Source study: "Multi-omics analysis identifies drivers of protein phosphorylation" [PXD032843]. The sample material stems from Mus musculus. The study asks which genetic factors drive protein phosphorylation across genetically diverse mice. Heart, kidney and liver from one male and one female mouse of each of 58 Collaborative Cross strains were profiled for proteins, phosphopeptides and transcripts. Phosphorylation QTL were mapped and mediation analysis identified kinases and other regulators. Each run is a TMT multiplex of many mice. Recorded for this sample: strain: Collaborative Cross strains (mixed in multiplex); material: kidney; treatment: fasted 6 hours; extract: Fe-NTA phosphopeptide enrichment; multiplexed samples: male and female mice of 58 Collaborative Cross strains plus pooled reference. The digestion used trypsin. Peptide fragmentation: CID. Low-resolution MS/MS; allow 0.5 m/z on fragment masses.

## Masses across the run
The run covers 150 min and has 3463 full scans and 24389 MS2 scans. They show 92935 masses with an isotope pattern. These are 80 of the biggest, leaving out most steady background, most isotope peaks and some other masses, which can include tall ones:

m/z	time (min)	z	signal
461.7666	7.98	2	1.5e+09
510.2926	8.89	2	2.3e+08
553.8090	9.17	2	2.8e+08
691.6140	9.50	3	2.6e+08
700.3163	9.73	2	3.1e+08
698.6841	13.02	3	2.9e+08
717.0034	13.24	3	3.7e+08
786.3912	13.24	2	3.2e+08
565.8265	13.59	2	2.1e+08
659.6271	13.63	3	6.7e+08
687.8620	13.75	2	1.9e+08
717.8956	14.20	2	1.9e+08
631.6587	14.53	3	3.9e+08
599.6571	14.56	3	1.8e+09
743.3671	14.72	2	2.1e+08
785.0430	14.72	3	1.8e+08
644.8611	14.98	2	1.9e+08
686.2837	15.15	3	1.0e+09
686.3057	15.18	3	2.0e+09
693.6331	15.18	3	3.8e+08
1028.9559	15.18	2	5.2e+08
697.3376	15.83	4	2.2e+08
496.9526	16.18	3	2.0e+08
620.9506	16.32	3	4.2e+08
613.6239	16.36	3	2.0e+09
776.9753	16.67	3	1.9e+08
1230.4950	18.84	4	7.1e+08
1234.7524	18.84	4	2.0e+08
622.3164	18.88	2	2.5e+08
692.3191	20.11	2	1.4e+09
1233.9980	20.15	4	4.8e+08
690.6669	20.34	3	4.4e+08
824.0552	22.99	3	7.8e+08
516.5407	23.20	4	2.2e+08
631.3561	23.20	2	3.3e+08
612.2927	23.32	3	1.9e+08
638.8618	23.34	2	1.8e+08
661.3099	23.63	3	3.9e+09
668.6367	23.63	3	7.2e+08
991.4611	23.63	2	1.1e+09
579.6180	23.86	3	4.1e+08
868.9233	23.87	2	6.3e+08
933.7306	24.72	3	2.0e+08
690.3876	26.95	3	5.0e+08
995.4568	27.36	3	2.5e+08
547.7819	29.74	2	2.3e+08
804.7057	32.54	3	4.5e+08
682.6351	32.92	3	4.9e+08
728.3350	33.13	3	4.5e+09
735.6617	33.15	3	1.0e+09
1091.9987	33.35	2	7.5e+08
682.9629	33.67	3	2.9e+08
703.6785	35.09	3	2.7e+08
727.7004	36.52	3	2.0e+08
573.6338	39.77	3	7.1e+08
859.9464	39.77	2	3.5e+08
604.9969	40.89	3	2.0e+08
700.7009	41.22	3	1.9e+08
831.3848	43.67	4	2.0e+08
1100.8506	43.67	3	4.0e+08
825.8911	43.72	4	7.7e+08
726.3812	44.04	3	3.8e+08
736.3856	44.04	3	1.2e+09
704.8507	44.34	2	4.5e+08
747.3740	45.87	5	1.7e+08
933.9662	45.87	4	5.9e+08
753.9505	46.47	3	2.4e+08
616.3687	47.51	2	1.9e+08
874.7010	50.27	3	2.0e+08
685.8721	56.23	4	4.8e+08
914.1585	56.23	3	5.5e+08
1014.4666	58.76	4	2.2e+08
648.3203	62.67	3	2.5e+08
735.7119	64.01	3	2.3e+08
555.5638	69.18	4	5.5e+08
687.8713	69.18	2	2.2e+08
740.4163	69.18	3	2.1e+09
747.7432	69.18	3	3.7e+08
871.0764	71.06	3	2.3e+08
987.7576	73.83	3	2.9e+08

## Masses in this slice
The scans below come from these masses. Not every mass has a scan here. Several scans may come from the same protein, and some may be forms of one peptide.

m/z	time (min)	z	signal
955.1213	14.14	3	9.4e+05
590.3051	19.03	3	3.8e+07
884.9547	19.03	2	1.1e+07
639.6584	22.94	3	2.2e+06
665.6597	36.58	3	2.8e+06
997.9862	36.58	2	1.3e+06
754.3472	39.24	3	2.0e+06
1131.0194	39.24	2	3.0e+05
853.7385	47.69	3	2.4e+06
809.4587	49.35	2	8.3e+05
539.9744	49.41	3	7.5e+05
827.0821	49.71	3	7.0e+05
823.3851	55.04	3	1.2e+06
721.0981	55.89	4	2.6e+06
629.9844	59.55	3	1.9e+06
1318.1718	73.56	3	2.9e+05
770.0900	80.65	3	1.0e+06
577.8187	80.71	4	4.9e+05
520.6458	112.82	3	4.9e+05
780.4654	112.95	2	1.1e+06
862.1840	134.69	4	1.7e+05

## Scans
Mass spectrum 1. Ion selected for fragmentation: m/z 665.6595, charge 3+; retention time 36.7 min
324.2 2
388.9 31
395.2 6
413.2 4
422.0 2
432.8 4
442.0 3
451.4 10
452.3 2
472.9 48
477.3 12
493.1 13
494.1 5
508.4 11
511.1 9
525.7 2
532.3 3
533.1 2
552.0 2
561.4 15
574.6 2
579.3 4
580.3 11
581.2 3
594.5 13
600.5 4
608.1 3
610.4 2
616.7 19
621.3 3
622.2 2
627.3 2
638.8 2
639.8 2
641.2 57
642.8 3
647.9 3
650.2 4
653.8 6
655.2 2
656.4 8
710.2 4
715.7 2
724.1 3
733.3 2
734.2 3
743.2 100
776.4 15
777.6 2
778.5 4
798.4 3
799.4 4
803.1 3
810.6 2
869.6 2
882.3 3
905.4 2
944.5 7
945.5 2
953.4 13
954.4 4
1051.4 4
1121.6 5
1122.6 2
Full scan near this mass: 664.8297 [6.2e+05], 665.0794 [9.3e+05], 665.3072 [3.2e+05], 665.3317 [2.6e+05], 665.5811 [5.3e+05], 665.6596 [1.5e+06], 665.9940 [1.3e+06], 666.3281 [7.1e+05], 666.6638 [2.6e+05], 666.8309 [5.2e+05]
Peak labels:
* 451.4 = y1
* 580.3 = y2
* 776.4 = y4
* 388.9 = y4++
* 944.5 = y6
* 472.9 = y6++
* 508.4 = y7++
* 594.5 = y9++
* 743.2 = y12++
* 778.5 = y13++
* 511.1 = b4
* 608.1 = b5
* 1051.4 = b10
* 422.0 = b3-H2O
* 493.1 = b4-H2O
* 710.2 = b7-H3PO4
* 882.3 = b9-H3PO4
* 953.4 = b10-H3PO4
* 477.3 = b10-H3PO4++
* 525.7 = b11-H3PO4++
* 1121.6 = b12-H3PO4
* 561.4 = b12-H3PO4++
* 452.3 = y1 M+1
* 494.1 = b4-H2O M+1
* 777.6 = y4 M+1
* 945.5 = y6 M+1
* 954.4 = b10-H3PO4 M+1
* 1122.6 = b12-H3PO4 M+1
Ranking:
1. [Acetyl]-S[Phospho]ETAPAETAAPAPVEK[TMTpro] 95%
Protein: Histone H1.5 (H1-5, P43276)

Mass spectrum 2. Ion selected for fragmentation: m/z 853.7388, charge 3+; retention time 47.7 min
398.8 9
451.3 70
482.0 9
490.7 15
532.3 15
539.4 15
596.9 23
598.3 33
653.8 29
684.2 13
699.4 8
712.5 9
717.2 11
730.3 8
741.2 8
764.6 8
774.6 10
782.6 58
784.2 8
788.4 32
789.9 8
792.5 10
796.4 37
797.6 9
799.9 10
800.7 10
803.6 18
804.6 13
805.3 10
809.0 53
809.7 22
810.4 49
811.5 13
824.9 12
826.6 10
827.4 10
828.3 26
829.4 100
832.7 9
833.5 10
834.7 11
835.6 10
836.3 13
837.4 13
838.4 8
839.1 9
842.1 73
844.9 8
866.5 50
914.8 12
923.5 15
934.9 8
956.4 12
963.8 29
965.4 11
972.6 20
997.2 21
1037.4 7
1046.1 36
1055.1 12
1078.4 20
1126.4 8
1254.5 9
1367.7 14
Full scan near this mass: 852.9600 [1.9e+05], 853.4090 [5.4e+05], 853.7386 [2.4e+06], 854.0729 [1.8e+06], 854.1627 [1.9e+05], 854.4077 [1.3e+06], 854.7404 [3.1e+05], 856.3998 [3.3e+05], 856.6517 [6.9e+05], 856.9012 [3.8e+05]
Peak labels:
* 451.3 = y1
* 598.3 = y2
* 699.4 = y3
* 796.4 = y4
* 398.8 = y4++
* 1078.4 = y6
* 596.9 = y7++
* 717.2 = y9++
* 774.6 = y10++
* 866.5 = y12++
* 965.4 = y14++
* 828.3 = b5
* 1254.5 = b9
* 1367.7 = b10
* 684.2 = b10++
* 741.2 = b11++
* 1055.1 = b16++
* 809.0 = y11-H2O++
* 532.3 = b3-H3PO4
* 730.3 = b5-H3PO4
* 810.4 = b5-H2O
* 789.9 = b12-H2O++
* 833.5 = b13-H3PO4++
* 972.6 = b15-H2O++
* 1046.1 = b16-H2O++
* 811.5 = b5-H2O M+1
Ranking:
1. [TMTpro]-TGS[Phospho]PTPSNQLNDS[Phospho]PTFK[TMTpro] 95%
Protein: Histone-lysine N-methyltransferase SETD2 (Setd2, E9Q5F9)

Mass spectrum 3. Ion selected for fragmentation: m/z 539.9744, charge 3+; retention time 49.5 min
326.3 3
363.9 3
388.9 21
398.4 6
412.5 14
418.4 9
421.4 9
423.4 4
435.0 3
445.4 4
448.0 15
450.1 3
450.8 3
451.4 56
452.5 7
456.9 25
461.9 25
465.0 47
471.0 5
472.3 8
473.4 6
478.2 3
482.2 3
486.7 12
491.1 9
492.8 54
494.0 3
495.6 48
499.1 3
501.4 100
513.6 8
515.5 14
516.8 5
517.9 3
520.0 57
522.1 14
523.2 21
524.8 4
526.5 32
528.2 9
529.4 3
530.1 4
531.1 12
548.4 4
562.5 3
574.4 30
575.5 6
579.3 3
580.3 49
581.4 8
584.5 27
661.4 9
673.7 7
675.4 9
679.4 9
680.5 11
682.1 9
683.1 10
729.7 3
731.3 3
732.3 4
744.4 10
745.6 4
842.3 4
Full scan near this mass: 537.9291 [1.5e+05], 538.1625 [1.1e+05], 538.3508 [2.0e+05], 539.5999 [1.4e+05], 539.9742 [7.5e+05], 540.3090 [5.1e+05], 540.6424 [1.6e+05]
Peak labels:
* 451.4 = y1
* 580.3 = y2
* 679.4 = y3
* 388.9 = y4++
* 472.3 = y5++
* 523.2 = y6++
* 579.3 = y7++
* 574.4 = b3
* 675.4 = b4
* 842.3 = b5
* 520.0 = b7++
* 584.5 = b8++
* 661.4 = y3-H2O
* 423.4 = y5-H3PO4++
* 744.4 = b5-H3PO4
* 421.4 = b6-H3PO4++
* 452.5 = y1 M+1
* 575.5 = b3 M+1
* 581.4 = y2 M+1
Ranking:
1. [TMTpro]-VGITS[Phospho]PVEK[TMTpro] 99%
Protein: Histone-lysine N-methyltransferase 2D (Kmt2d, Q6PDK2)

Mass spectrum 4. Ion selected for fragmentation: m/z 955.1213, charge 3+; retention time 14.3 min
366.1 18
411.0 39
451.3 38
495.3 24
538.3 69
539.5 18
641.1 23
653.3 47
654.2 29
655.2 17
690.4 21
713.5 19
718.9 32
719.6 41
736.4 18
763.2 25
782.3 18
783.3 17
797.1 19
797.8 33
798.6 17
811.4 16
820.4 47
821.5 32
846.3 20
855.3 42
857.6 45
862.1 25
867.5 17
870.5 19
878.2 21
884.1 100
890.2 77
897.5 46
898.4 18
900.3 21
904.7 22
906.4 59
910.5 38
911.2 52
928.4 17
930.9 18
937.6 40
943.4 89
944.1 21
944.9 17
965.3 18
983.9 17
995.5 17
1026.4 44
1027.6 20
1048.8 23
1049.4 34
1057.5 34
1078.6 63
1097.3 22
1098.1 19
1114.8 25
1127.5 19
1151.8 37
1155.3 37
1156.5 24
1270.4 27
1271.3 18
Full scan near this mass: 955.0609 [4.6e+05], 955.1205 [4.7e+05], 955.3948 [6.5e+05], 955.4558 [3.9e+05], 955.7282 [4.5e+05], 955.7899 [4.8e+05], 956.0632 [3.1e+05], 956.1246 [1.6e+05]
Peak labels:
* 451.3 = y1
* 538.3 = y2
* 820.4 = y5
* 736.4 = y11++
* 811.4 = b12++
* 855.3 = b13++
* 1057.5 = y8-H3PO4
* 1114.8 = b19-H3PO4++
Ranking:
1. [TMTpro]-EEEEQPSTSATQSS[Phospho]PAPGQSK[TMTpro] 70%
2. [TMTpro]-EEEEQPSTSATQS[Phospho]SPAPGQSK[TMTpro] 15%
Protein: Histone acetyltransferase p300 (Ep300, B2RWS6)

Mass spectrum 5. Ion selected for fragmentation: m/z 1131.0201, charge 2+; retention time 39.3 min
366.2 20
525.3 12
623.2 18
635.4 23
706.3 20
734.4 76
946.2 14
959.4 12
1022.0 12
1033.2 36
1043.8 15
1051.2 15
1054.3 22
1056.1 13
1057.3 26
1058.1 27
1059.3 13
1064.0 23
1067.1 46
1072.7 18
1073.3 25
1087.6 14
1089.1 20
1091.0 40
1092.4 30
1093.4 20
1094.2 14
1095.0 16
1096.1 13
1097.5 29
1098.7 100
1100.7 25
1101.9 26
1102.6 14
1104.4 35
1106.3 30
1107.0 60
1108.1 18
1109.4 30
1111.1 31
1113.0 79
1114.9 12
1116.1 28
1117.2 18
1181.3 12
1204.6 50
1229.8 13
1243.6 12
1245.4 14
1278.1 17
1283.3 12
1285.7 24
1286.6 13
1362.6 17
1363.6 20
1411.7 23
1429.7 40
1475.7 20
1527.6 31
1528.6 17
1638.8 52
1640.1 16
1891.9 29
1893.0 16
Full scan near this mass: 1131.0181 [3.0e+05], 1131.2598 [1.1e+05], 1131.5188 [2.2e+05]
Peak labels:
* 623.2 = y5
* 1057.3 = y9
* 1527.6 = y13
* 635.4 = b4
* 734.4 = b5
* 1204.6 = b9
* 1362.6 = b11
* 1475.7 = b12
* 1638.8 = b13
* 525.3 = y5-H3PO4
* 959.4 = y9-H3PO4
* 1429.7 = y13-H3PO4
* 1891.9 = b16-H3PO4
* 706.3 = a5
* 1893.0 = b16-H3PO4 M+1
Ranking:
1. [TMTpro]-GESGVPEEDTGLYPSS[Phospho]PR 80%
2. [TMTpro]-GESGVPEEDTGLYPS[Phospho]SPR 10%
Protein: LysM and putative peptidoglycan-binding domain-containing protein 1 (Lysmd1, Q9D0E3)

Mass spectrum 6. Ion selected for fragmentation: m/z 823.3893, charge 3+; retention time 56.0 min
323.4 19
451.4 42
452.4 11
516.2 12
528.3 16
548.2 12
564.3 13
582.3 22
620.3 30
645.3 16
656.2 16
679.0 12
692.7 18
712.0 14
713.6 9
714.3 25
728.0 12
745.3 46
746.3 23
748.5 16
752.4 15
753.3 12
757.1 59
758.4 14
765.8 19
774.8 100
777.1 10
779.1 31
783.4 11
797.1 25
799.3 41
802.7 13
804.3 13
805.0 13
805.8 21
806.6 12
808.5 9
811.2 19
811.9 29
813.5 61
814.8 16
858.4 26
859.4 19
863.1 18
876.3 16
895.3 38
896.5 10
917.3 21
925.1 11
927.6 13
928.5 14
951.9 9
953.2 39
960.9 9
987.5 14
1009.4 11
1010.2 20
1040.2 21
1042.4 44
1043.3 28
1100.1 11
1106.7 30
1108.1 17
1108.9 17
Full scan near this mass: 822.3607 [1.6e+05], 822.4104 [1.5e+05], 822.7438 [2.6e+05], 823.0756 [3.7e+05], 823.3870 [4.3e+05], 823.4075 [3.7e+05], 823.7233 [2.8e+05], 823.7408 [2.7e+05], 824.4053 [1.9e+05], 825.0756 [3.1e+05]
Peak labels:
* 451.4 = y1
* 548.2 = y2
* 645.3 = y3
* 323.4 = y3++
* 1042.4 = b7
* 1009.4 = b16++
* 656.2 = b10++ or y9-H2O++
* 714.3 = y4-H3PO4 or y10++
* 895.3 = b6 or y13++
* 452.4 = y1 M+1
* 1043.3 = b7 M+1
Ranking:
1. [TMTpro]-MDAGDTFPATEESS[Phospho]PPK[TMTpro] 75%
2. [TMTpro]-MDAGDTFPATEES[Phospho]SPPK[TMTpro] 10%
Protein: Histone-lysine N-methyltransferase SETD2 (Setd2, E9Q5F9)

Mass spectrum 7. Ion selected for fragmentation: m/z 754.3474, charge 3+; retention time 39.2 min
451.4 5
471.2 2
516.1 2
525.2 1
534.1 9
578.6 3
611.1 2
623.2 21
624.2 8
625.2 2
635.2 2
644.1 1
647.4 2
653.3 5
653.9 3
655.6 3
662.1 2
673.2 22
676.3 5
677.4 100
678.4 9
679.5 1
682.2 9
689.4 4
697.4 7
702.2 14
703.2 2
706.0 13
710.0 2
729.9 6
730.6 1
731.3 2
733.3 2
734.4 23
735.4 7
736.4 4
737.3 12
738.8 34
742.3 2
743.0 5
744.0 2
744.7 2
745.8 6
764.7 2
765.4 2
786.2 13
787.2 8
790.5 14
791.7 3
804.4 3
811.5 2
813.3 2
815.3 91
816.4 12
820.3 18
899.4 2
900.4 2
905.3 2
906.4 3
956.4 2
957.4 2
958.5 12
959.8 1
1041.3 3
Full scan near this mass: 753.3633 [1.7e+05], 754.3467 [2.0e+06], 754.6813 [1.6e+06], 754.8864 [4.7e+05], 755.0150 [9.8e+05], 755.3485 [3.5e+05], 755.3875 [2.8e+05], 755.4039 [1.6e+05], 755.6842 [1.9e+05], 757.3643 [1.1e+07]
Peak labels:
* 623.2 = y5
* 786.2 = y6
* 956.4 = y8
* 734.4 = b5
* 653.3 = b10++
* 682.2 = b11++
* 738.8 = b12++
* 820.3 = b13++
* 624.2 = y5 M+1
* 735.4 = b5 M+1
Ranking:
1. [TMTpro]-GESGVPEEDTGLYPSS[Phospho]PR 70%
2. [TMTpro]-GESGVPEEDTGLYPS[Phospho]SPR 15%
Protein: LysM and putative peptidoglycan-binding domain-containing protein 1 (Lysmd1, Q9D0E3)

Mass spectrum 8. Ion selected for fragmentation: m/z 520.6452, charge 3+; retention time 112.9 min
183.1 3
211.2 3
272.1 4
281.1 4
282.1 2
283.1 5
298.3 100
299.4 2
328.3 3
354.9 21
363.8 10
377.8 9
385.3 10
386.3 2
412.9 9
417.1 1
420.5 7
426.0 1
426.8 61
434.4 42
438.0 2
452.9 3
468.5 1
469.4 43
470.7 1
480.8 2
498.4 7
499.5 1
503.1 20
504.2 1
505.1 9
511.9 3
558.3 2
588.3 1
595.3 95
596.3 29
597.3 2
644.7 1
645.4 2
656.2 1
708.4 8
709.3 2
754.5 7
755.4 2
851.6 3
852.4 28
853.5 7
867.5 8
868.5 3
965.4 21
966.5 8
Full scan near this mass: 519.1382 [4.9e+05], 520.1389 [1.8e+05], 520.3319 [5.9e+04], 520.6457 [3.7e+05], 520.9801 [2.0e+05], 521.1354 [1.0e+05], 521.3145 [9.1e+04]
Peak labels:
* 272.1 = y2
* 385.3 = y3
* 498.4 = y4
* 595.3 = y5
* 298.3 = y5++
* 708.4 = y6
* 354.9 = y6++
* 452.9 = y8++
* 852.4 = b5
* 426.8 = b5++
* 965.4 = b6
* 754.5 = b5-H3PO4
* 377.8 = b5-H3PO4++
* 867.5 = b6-H3PO4
* 434.4 = b6-H3PO4++
* 386.3 = y3 M+1
* 499.5 = y4 M+1
* 596.3 = y5 M+1
* 709.3 = y6 M+1
* 755.4 = b5-H3PO4 M+1
* 853.5 = b5 M+1
* 868.5 = b6-H3PO4 M+1
* 966.5 = b6 M+1
Ranking:
1. [TMTpro]-ALS[Phospho]PVIPIIPR 99%
Protein: Histone-lysine N-methyltransferase 2D (Kmt2d, Q6PDK2)

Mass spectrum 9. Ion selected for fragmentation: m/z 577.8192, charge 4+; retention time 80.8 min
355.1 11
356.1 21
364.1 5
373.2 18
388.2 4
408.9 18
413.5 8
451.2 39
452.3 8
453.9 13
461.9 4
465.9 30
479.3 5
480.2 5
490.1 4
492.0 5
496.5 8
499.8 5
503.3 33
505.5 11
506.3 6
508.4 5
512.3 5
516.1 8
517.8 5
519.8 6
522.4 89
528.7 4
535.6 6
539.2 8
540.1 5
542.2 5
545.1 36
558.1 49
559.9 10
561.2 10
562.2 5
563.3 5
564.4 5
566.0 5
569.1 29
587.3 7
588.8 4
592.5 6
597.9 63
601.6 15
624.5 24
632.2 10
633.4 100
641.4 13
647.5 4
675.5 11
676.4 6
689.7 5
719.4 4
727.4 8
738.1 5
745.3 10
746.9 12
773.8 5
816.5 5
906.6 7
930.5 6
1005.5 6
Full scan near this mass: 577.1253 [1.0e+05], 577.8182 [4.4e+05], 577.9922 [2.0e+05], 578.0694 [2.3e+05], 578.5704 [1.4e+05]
Peak labels:
* 451.2 = y1
* 597.9 = y8++
* 633.4 = y9++
* 689.7 = y10++
* 746.9 = y11++
* 632.2 = b3
* 745.3 = b4
* 373.2 = b4++
* 408.9 = b5++
* 930.5 = b6
* 558.1 = b8++
* 601.6 = b9++
* 727.4 = b4-H2O
* 465.9 = b6++ or y11-H3PO4+++
* 522.4 = b7++ or y12+++
* 452.3 = y1 M+1
Ranking:
1. [TMTpro]-DLVLANLASPSS[Phospho]PAHK[TMTpro] 90%
2. [TMTpro]-DLVLANLASPS[Phospho]SPAHK[TMTpro] 5%
Protein: Telomeric repeat-binding factor 2 (Terf2, O35144)

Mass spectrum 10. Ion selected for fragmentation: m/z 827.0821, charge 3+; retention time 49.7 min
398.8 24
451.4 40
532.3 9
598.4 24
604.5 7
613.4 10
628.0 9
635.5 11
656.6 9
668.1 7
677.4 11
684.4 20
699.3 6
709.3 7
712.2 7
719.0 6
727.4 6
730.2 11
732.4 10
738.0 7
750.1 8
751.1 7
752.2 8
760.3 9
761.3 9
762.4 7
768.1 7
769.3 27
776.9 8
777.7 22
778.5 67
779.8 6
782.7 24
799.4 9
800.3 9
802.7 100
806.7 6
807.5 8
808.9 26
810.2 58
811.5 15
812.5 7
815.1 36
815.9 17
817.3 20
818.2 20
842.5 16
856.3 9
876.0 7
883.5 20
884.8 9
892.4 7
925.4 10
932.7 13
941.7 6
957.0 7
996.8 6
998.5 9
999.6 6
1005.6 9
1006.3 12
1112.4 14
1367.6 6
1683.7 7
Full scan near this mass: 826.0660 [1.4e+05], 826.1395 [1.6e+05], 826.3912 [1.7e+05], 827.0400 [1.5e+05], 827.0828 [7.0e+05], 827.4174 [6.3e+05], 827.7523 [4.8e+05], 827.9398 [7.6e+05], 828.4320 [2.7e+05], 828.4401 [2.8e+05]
Compared with scan 2, the neutral mass is about 79.97 Da lighter. Shared peaks include that scan's b10, b10++, y1, y2 and y4++. Moved by the same mass, divided by the ion's charge: scan 2's y6 to 998.5, y9++ to 677.4.
Peak labels:
* 451.4 = y1
* 598.4 = y2
* 398.8 = y4++
* 883.5 = y5
* 998.5 = y6
* 613.4 = y8++
* 677.4 = y9++
* 727.4 = b4
* 628.0 = b9++
* 1367.6 = b10
* 684.4 = b10++
* 1683.7 = b13
* 842.5 = b13++
* 941.7 = b15++
* 604.5 = y8-H2O++
* 532.3 = b3-H3PO4
* 709.3 = b4-H2O
* 635.5 = b10-H3PO4++
* 732.4 = b11-H2O++
* 750.1 = b12-H3PO4++
* 892.4 = b15-H3PO4++
* 932.7 = b15-H2O++
* 1006.3 = b16-H2O++
* 925.4 = b6 or y14++
* 999.6 = y6 M+1
Ranking:
1. [TMTpro]-TGS[Phospho]PTPSNQLNDSPTFK[TMTpro] 85%
2. [TMTpro]-T[Phospho]GSPTPSNQLNDSPTFK[TMTpro] 5%
3. [TMTpro]-TGSPT[Phospho]PSNQLNDSPTFK[TMTpro] 5%
Protein: Histone-lysine N-methyltransferase SETD2 (Setd2, E9Q5F9)

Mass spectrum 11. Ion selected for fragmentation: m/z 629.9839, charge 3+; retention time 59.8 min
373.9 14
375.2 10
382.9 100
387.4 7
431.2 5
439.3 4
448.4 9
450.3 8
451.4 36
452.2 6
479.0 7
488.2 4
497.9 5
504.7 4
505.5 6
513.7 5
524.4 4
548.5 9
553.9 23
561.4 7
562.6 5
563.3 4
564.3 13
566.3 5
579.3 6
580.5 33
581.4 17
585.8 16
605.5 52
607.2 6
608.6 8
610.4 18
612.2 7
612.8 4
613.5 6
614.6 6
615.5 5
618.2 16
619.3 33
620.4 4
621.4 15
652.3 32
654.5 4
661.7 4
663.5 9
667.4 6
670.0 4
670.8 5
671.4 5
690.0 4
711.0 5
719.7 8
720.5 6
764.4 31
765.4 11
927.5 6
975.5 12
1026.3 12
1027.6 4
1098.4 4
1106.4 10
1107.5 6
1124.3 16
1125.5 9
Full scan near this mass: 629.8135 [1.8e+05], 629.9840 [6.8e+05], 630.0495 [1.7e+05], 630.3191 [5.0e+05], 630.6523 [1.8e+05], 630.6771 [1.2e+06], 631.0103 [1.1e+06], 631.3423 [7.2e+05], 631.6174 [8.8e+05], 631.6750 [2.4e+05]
Peak labels:
* 451.4 = y1
* 580.5 = y2
* 667.4 = y3
* 764.4 = y4
* 382.9 = y4++
* 505.5 = b2
* 1124.3 = b7
* 719.7 = b10++
* 975.5 = b6-H2O
* 553.9 = b7-H2O++
* 448.4 = y5++ or b6-H3PO4++
* 452.2 = y1 M+1
* 765.4 = y4 M+1
* 1125.5 = b7 M+1
Ranking:
1. [TMTpro]-TVS[Phospho]FSSMPSEK[TMTpro] 60%
2. [TMTpro]-TVSFS[Phospho]SMPSEK[TMTpro] 30%
Protein: Inactive phospholipase C-like protein 1 (Plcl1, Q3USB7)

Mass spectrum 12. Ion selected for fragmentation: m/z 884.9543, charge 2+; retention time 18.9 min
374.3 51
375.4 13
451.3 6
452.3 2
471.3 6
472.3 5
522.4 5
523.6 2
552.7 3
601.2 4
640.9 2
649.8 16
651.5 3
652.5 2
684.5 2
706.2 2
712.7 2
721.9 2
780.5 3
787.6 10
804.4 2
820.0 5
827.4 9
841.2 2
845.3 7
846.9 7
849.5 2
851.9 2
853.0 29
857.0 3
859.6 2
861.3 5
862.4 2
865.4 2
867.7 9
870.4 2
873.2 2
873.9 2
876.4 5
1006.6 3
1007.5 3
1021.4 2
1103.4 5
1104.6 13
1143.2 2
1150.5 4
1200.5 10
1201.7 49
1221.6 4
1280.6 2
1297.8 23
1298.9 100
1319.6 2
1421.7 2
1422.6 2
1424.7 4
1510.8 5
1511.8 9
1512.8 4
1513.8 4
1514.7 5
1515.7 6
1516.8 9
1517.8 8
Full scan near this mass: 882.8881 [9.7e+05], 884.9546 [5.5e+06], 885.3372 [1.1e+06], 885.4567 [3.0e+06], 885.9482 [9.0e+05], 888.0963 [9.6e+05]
Peak labels:
* 451.3 = y1
* 522.4 = y2
* 651.5 = y3
* 780.5 = y4
* 1006.6 = y6
* 1200.5 = y8
* 1297.8 = y9
* 649.8 = y9++
* 472.3 = b1
* 471.3 = b2-H3PO4
* 452.3 = y1 M+1
Ranking:
1. [TMTpro]-S[Phospho]PPPPEEEAK[TMTpro] 90%
Protein: Heterogeneous nuclear ribonucleoprotein U-like protein 2 (Hnrnpul2, Q00PI9)

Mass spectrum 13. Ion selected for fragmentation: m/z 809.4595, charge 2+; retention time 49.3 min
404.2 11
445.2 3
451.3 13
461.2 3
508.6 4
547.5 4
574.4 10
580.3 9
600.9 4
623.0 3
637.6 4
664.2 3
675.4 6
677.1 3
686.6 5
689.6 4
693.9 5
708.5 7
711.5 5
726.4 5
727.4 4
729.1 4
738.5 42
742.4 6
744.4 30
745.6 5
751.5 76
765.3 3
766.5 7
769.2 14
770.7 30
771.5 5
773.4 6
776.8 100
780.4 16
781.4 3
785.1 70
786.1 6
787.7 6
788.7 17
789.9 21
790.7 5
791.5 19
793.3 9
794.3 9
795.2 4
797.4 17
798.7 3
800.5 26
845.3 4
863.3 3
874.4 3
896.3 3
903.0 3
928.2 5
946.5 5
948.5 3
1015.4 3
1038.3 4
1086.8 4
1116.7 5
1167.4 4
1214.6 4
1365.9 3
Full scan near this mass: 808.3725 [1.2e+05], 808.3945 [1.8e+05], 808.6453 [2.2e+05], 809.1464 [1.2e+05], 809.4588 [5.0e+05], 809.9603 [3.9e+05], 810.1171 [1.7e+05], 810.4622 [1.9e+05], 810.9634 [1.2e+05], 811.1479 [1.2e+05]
The same neutral mass as scan 3, at another charge and at about the same time. Recurring here: scan 3's b3, b4, y1 and y2.
Peak labels:
* 451.3 = y1
* 580.3 = y2
* 1214.6 = y8
* 404.2 = b1
* 461.2 = b2
* 574.4 = b3
* 675.4 = b4
* 946.5 = y6-H3PO4
* 1116.7 = y8-H3PO4
* 744.4 = b5-H3PO4
* 800.5 = p-H2O++
Ranking:
1. [TMTpro]-VGITS[Phospho]PVEK[TMTpro] 98%
Protein: Histone-lysine N-methyltransferase 2D (Kmt2d, Q6PDK2)

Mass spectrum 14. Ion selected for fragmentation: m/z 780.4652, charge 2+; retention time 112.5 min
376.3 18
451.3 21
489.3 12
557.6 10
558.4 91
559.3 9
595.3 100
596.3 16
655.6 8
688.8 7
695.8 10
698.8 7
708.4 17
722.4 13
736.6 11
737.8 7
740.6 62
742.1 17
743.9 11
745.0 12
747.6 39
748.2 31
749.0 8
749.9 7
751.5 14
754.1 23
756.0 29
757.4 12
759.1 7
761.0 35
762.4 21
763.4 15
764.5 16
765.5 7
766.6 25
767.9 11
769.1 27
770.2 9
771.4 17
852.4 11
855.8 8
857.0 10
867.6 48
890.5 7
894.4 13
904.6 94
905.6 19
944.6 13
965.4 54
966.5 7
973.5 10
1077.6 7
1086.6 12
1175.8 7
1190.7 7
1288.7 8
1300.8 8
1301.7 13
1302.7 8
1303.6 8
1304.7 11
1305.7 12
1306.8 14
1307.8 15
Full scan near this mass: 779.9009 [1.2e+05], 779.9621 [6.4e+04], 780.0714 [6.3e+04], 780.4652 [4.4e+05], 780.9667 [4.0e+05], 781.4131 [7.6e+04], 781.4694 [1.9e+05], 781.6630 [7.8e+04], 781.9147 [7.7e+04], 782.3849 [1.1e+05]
The same neutral mass as scan 8, at another charge and at about the same time. Shared peaks include that scan's b5, b6, y5 and y6.
Peak labels:
* 595.3 = y5
* 708.4 = y6
* 904.6 = y8
* 376.3 = b1
* 489.3 = b2
* 852.4 = b5
* 965.4 = b6
* 1175.8 = b8
* 1288.7 = b9
* 973.5 = y9-H3PO4
* 1086.6 = y10-H3PO4
* 558.4 = b3-H3PO4
* 867.6 = b6-H3PO4
* 1077.6 = b8-H3PO4
* 1190.7 = b9-H3PO4
* 771.4 = p-H2O++
* 559.3 = b3-H3PO4 M+1
* 596.3 = y5 M+1
* 905.6 = y8 M+1
* 966.5 = b6 M+1
Ranking:
1. [TMTpro]-ALS[Phospho]PVIPIIPR 99%
Protein: Histone-lysine N-methyltransferase 2D (Kmt2d, Q6PDK2)

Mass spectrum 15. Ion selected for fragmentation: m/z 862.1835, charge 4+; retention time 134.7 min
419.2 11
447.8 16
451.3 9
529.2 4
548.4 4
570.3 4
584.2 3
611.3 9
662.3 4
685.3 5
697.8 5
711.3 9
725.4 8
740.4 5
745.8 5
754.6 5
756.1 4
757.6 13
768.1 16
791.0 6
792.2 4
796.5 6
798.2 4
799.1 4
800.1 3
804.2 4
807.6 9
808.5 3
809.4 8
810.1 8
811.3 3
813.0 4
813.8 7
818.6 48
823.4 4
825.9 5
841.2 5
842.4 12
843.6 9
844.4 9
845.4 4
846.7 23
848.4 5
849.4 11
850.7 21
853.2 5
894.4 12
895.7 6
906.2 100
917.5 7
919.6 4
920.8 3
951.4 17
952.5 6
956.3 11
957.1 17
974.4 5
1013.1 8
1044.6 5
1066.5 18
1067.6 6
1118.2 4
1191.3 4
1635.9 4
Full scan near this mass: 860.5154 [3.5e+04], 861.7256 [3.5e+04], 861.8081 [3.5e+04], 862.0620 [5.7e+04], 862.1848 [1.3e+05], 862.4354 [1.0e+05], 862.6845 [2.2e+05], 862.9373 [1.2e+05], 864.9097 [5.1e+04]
Peak labels:
* 451.3 = y1
* 611.3 = y2
* 419.2 = y4++
* 894.4 = y5
* 447.8 = y5++
* 757.6 = y10++
* 906.2 = y13++
* 956.3 = y14++
* 1013.1 = y15++
* 529.2 = b2
* 725.4 = b4
* 951.4 = b6
* 1066.5 = b7
* 711.3 = b10++
* 768.1 = b11++
* 1635.9 = b12
* 818.6 = b12++
* 848.4 = y12-H2O++
* 809.4 = b12-H2O++
* 952.5 = b6 M+1
* 1067.6 = b7 M+1
Ranking:
1. [TMTpro]-GS[Phospho]PVLLDPEELTPVTPMEVYGPEC[Carbamidomethyl]K[TMTpro] 99%
Protein: Histone-lysine N-methyltransferase 2D (Kmt2d, Q6PDK2)

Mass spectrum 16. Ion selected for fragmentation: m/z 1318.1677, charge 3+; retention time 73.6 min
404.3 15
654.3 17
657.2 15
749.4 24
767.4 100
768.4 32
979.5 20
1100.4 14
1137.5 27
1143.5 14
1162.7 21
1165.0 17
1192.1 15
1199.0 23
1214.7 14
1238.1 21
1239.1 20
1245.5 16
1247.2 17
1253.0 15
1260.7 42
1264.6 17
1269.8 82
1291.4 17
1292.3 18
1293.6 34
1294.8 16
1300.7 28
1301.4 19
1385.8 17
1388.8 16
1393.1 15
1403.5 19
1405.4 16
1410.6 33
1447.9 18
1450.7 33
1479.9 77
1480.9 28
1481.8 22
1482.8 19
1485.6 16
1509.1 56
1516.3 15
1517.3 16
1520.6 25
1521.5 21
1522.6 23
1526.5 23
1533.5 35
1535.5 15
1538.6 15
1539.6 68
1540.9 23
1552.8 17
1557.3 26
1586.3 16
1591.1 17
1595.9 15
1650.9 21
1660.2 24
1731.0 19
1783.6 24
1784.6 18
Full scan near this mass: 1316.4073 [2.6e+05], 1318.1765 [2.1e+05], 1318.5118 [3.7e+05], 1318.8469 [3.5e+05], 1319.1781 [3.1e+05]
Peak labels:
* 1410.6 = y11
* 1539.6 = y12
* 1783.6 = y14
* 404.3 = b1
* 654.3 = b3
* 767.4 = b4
* 979.5 = b6
* 1137.5 = b8
* 1538.6 = b11
* 749.4 = b4-H2O
* 768.4 = b4 M+1
* 1784.6 = y14 M+1
Ranking:
1. [TMTpro]-VYSLPDGTFS[Phospho]SEEDEEDEEEEEEEEEEEET 45%
2. [TMTpro]-VYSLPDGTFSS[Phospho]EEDEEDEEEEEEEEEEEET 35%
3. [TMTpro]-VYSLPDGT[Phospho]FSSEEDEEDEEEEEEEEEEEET 10%
Protein: Eukaryotic translation initiation factor 3 subunit D (Eif3d, O70194)

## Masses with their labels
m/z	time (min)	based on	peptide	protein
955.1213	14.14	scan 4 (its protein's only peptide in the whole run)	[TMTpro]-EEEEQPSTSATQSS[Phospho]PAPGQSK[TMTpro] (site uncertain)	Ep300 (rests on one peptide)
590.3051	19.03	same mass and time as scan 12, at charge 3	[TMTpro]-S[Phospho]PPPPEEEAK[TMTpro]	Hnrnpul2
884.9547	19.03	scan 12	[TMTpro]-S[Phospho]PPPPEEEAK[TMTpro]	Hnrnpul2
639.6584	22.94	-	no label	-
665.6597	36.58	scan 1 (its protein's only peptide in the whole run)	[Acetyl]-S[Phospho]ETAPAETAAPAPVEK[TMTpro]	H1-5 (rests on one peptide)
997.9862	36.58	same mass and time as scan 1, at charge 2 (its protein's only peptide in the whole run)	[Acetyl]-S[Phospho]ETAPAETAAPAPVEK[TMTpro]	H1-5 (rests on one peptide)
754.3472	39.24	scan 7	[TMTpro]-GESGVPEEDTGLYPSS[Phospho]PR (site uncertain)	Lysmd1
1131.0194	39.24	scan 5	[TMTpro]-GESGVPEEDTGLYPSS[Phospho]PR (site uncertain)	Lysmd1
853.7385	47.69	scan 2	[TMTpro]-TGS[Phospho]PTPSNQLNDS[Phospho]PTFK[TMTpro]	Setd2
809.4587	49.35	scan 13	[TMTpro]-VGITS[Phospho]PVEK[TMTpro]	Kmt2d
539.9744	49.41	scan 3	[TMTpro]-VGITS[Phospho]PVEK[TMTpro]	Kmt2d
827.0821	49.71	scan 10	[TMTpro]-TGS[Phospho]PTPSNQLNDSPTFK[TMTpro] (site uncertain)	Setd2
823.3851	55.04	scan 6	[TMTpro]-MDAGDTFPATEESS[Phospho]PPK[TMTpro] (site uncertain)	Setd2
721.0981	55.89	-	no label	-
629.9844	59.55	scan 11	[TMTpro]-TVS[Phospho]FSSMPSEK[TMTpro] (site uncertain)	Plcl1
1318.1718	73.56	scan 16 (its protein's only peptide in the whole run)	[TMTpro]-VYSLPDGTFS[Phospho]SEEDEEDEEEEEEEEEEEET (site uncertain)	Eif3d (rests on one peptide)
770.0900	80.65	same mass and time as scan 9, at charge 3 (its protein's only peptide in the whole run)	[TMTpro]-DLVLANLASPSS[Phospho]PAHK[TMTpro] (site uncertain)	Terf2 (rests on one peptide)
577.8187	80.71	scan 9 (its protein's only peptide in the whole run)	[TMTpro]-DLVLANLASPSS[Phospho]PAHK[TMTpro] (site uncertain)	Terf2 (rests on one peptide)
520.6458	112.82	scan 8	[TMTpro]-ALS[Phospho]PVIPIIPR	Kmt2d
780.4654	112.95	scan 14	[TMTpro]-ALS[Phospho]PVIPIIPR	Kmt2d
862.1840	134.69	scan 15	[TMTpro]-GS[Phospho]PVLLDPEELTPVTPMEVYGPEC[Carbamidomethyl]K[TMTpro]	Kmt2d

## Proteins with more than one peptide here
- Scans 2, 6 and 10: 2 peptides of Histone-lysine N-methyltransferase SETD2 (Setd2, E9Q5F9). These scans cover residues 119-135 and 612-628 of its 2537 residues.
- Scans 3, 8, 13, 14 and 15: 3 peptides of Histone-lysine N-methyltransferase 2D (Kmt2d, Q6PDK2). These scans cover residues 1106-1130, 2593-2601 and 4787-4797 of its 5588 residues.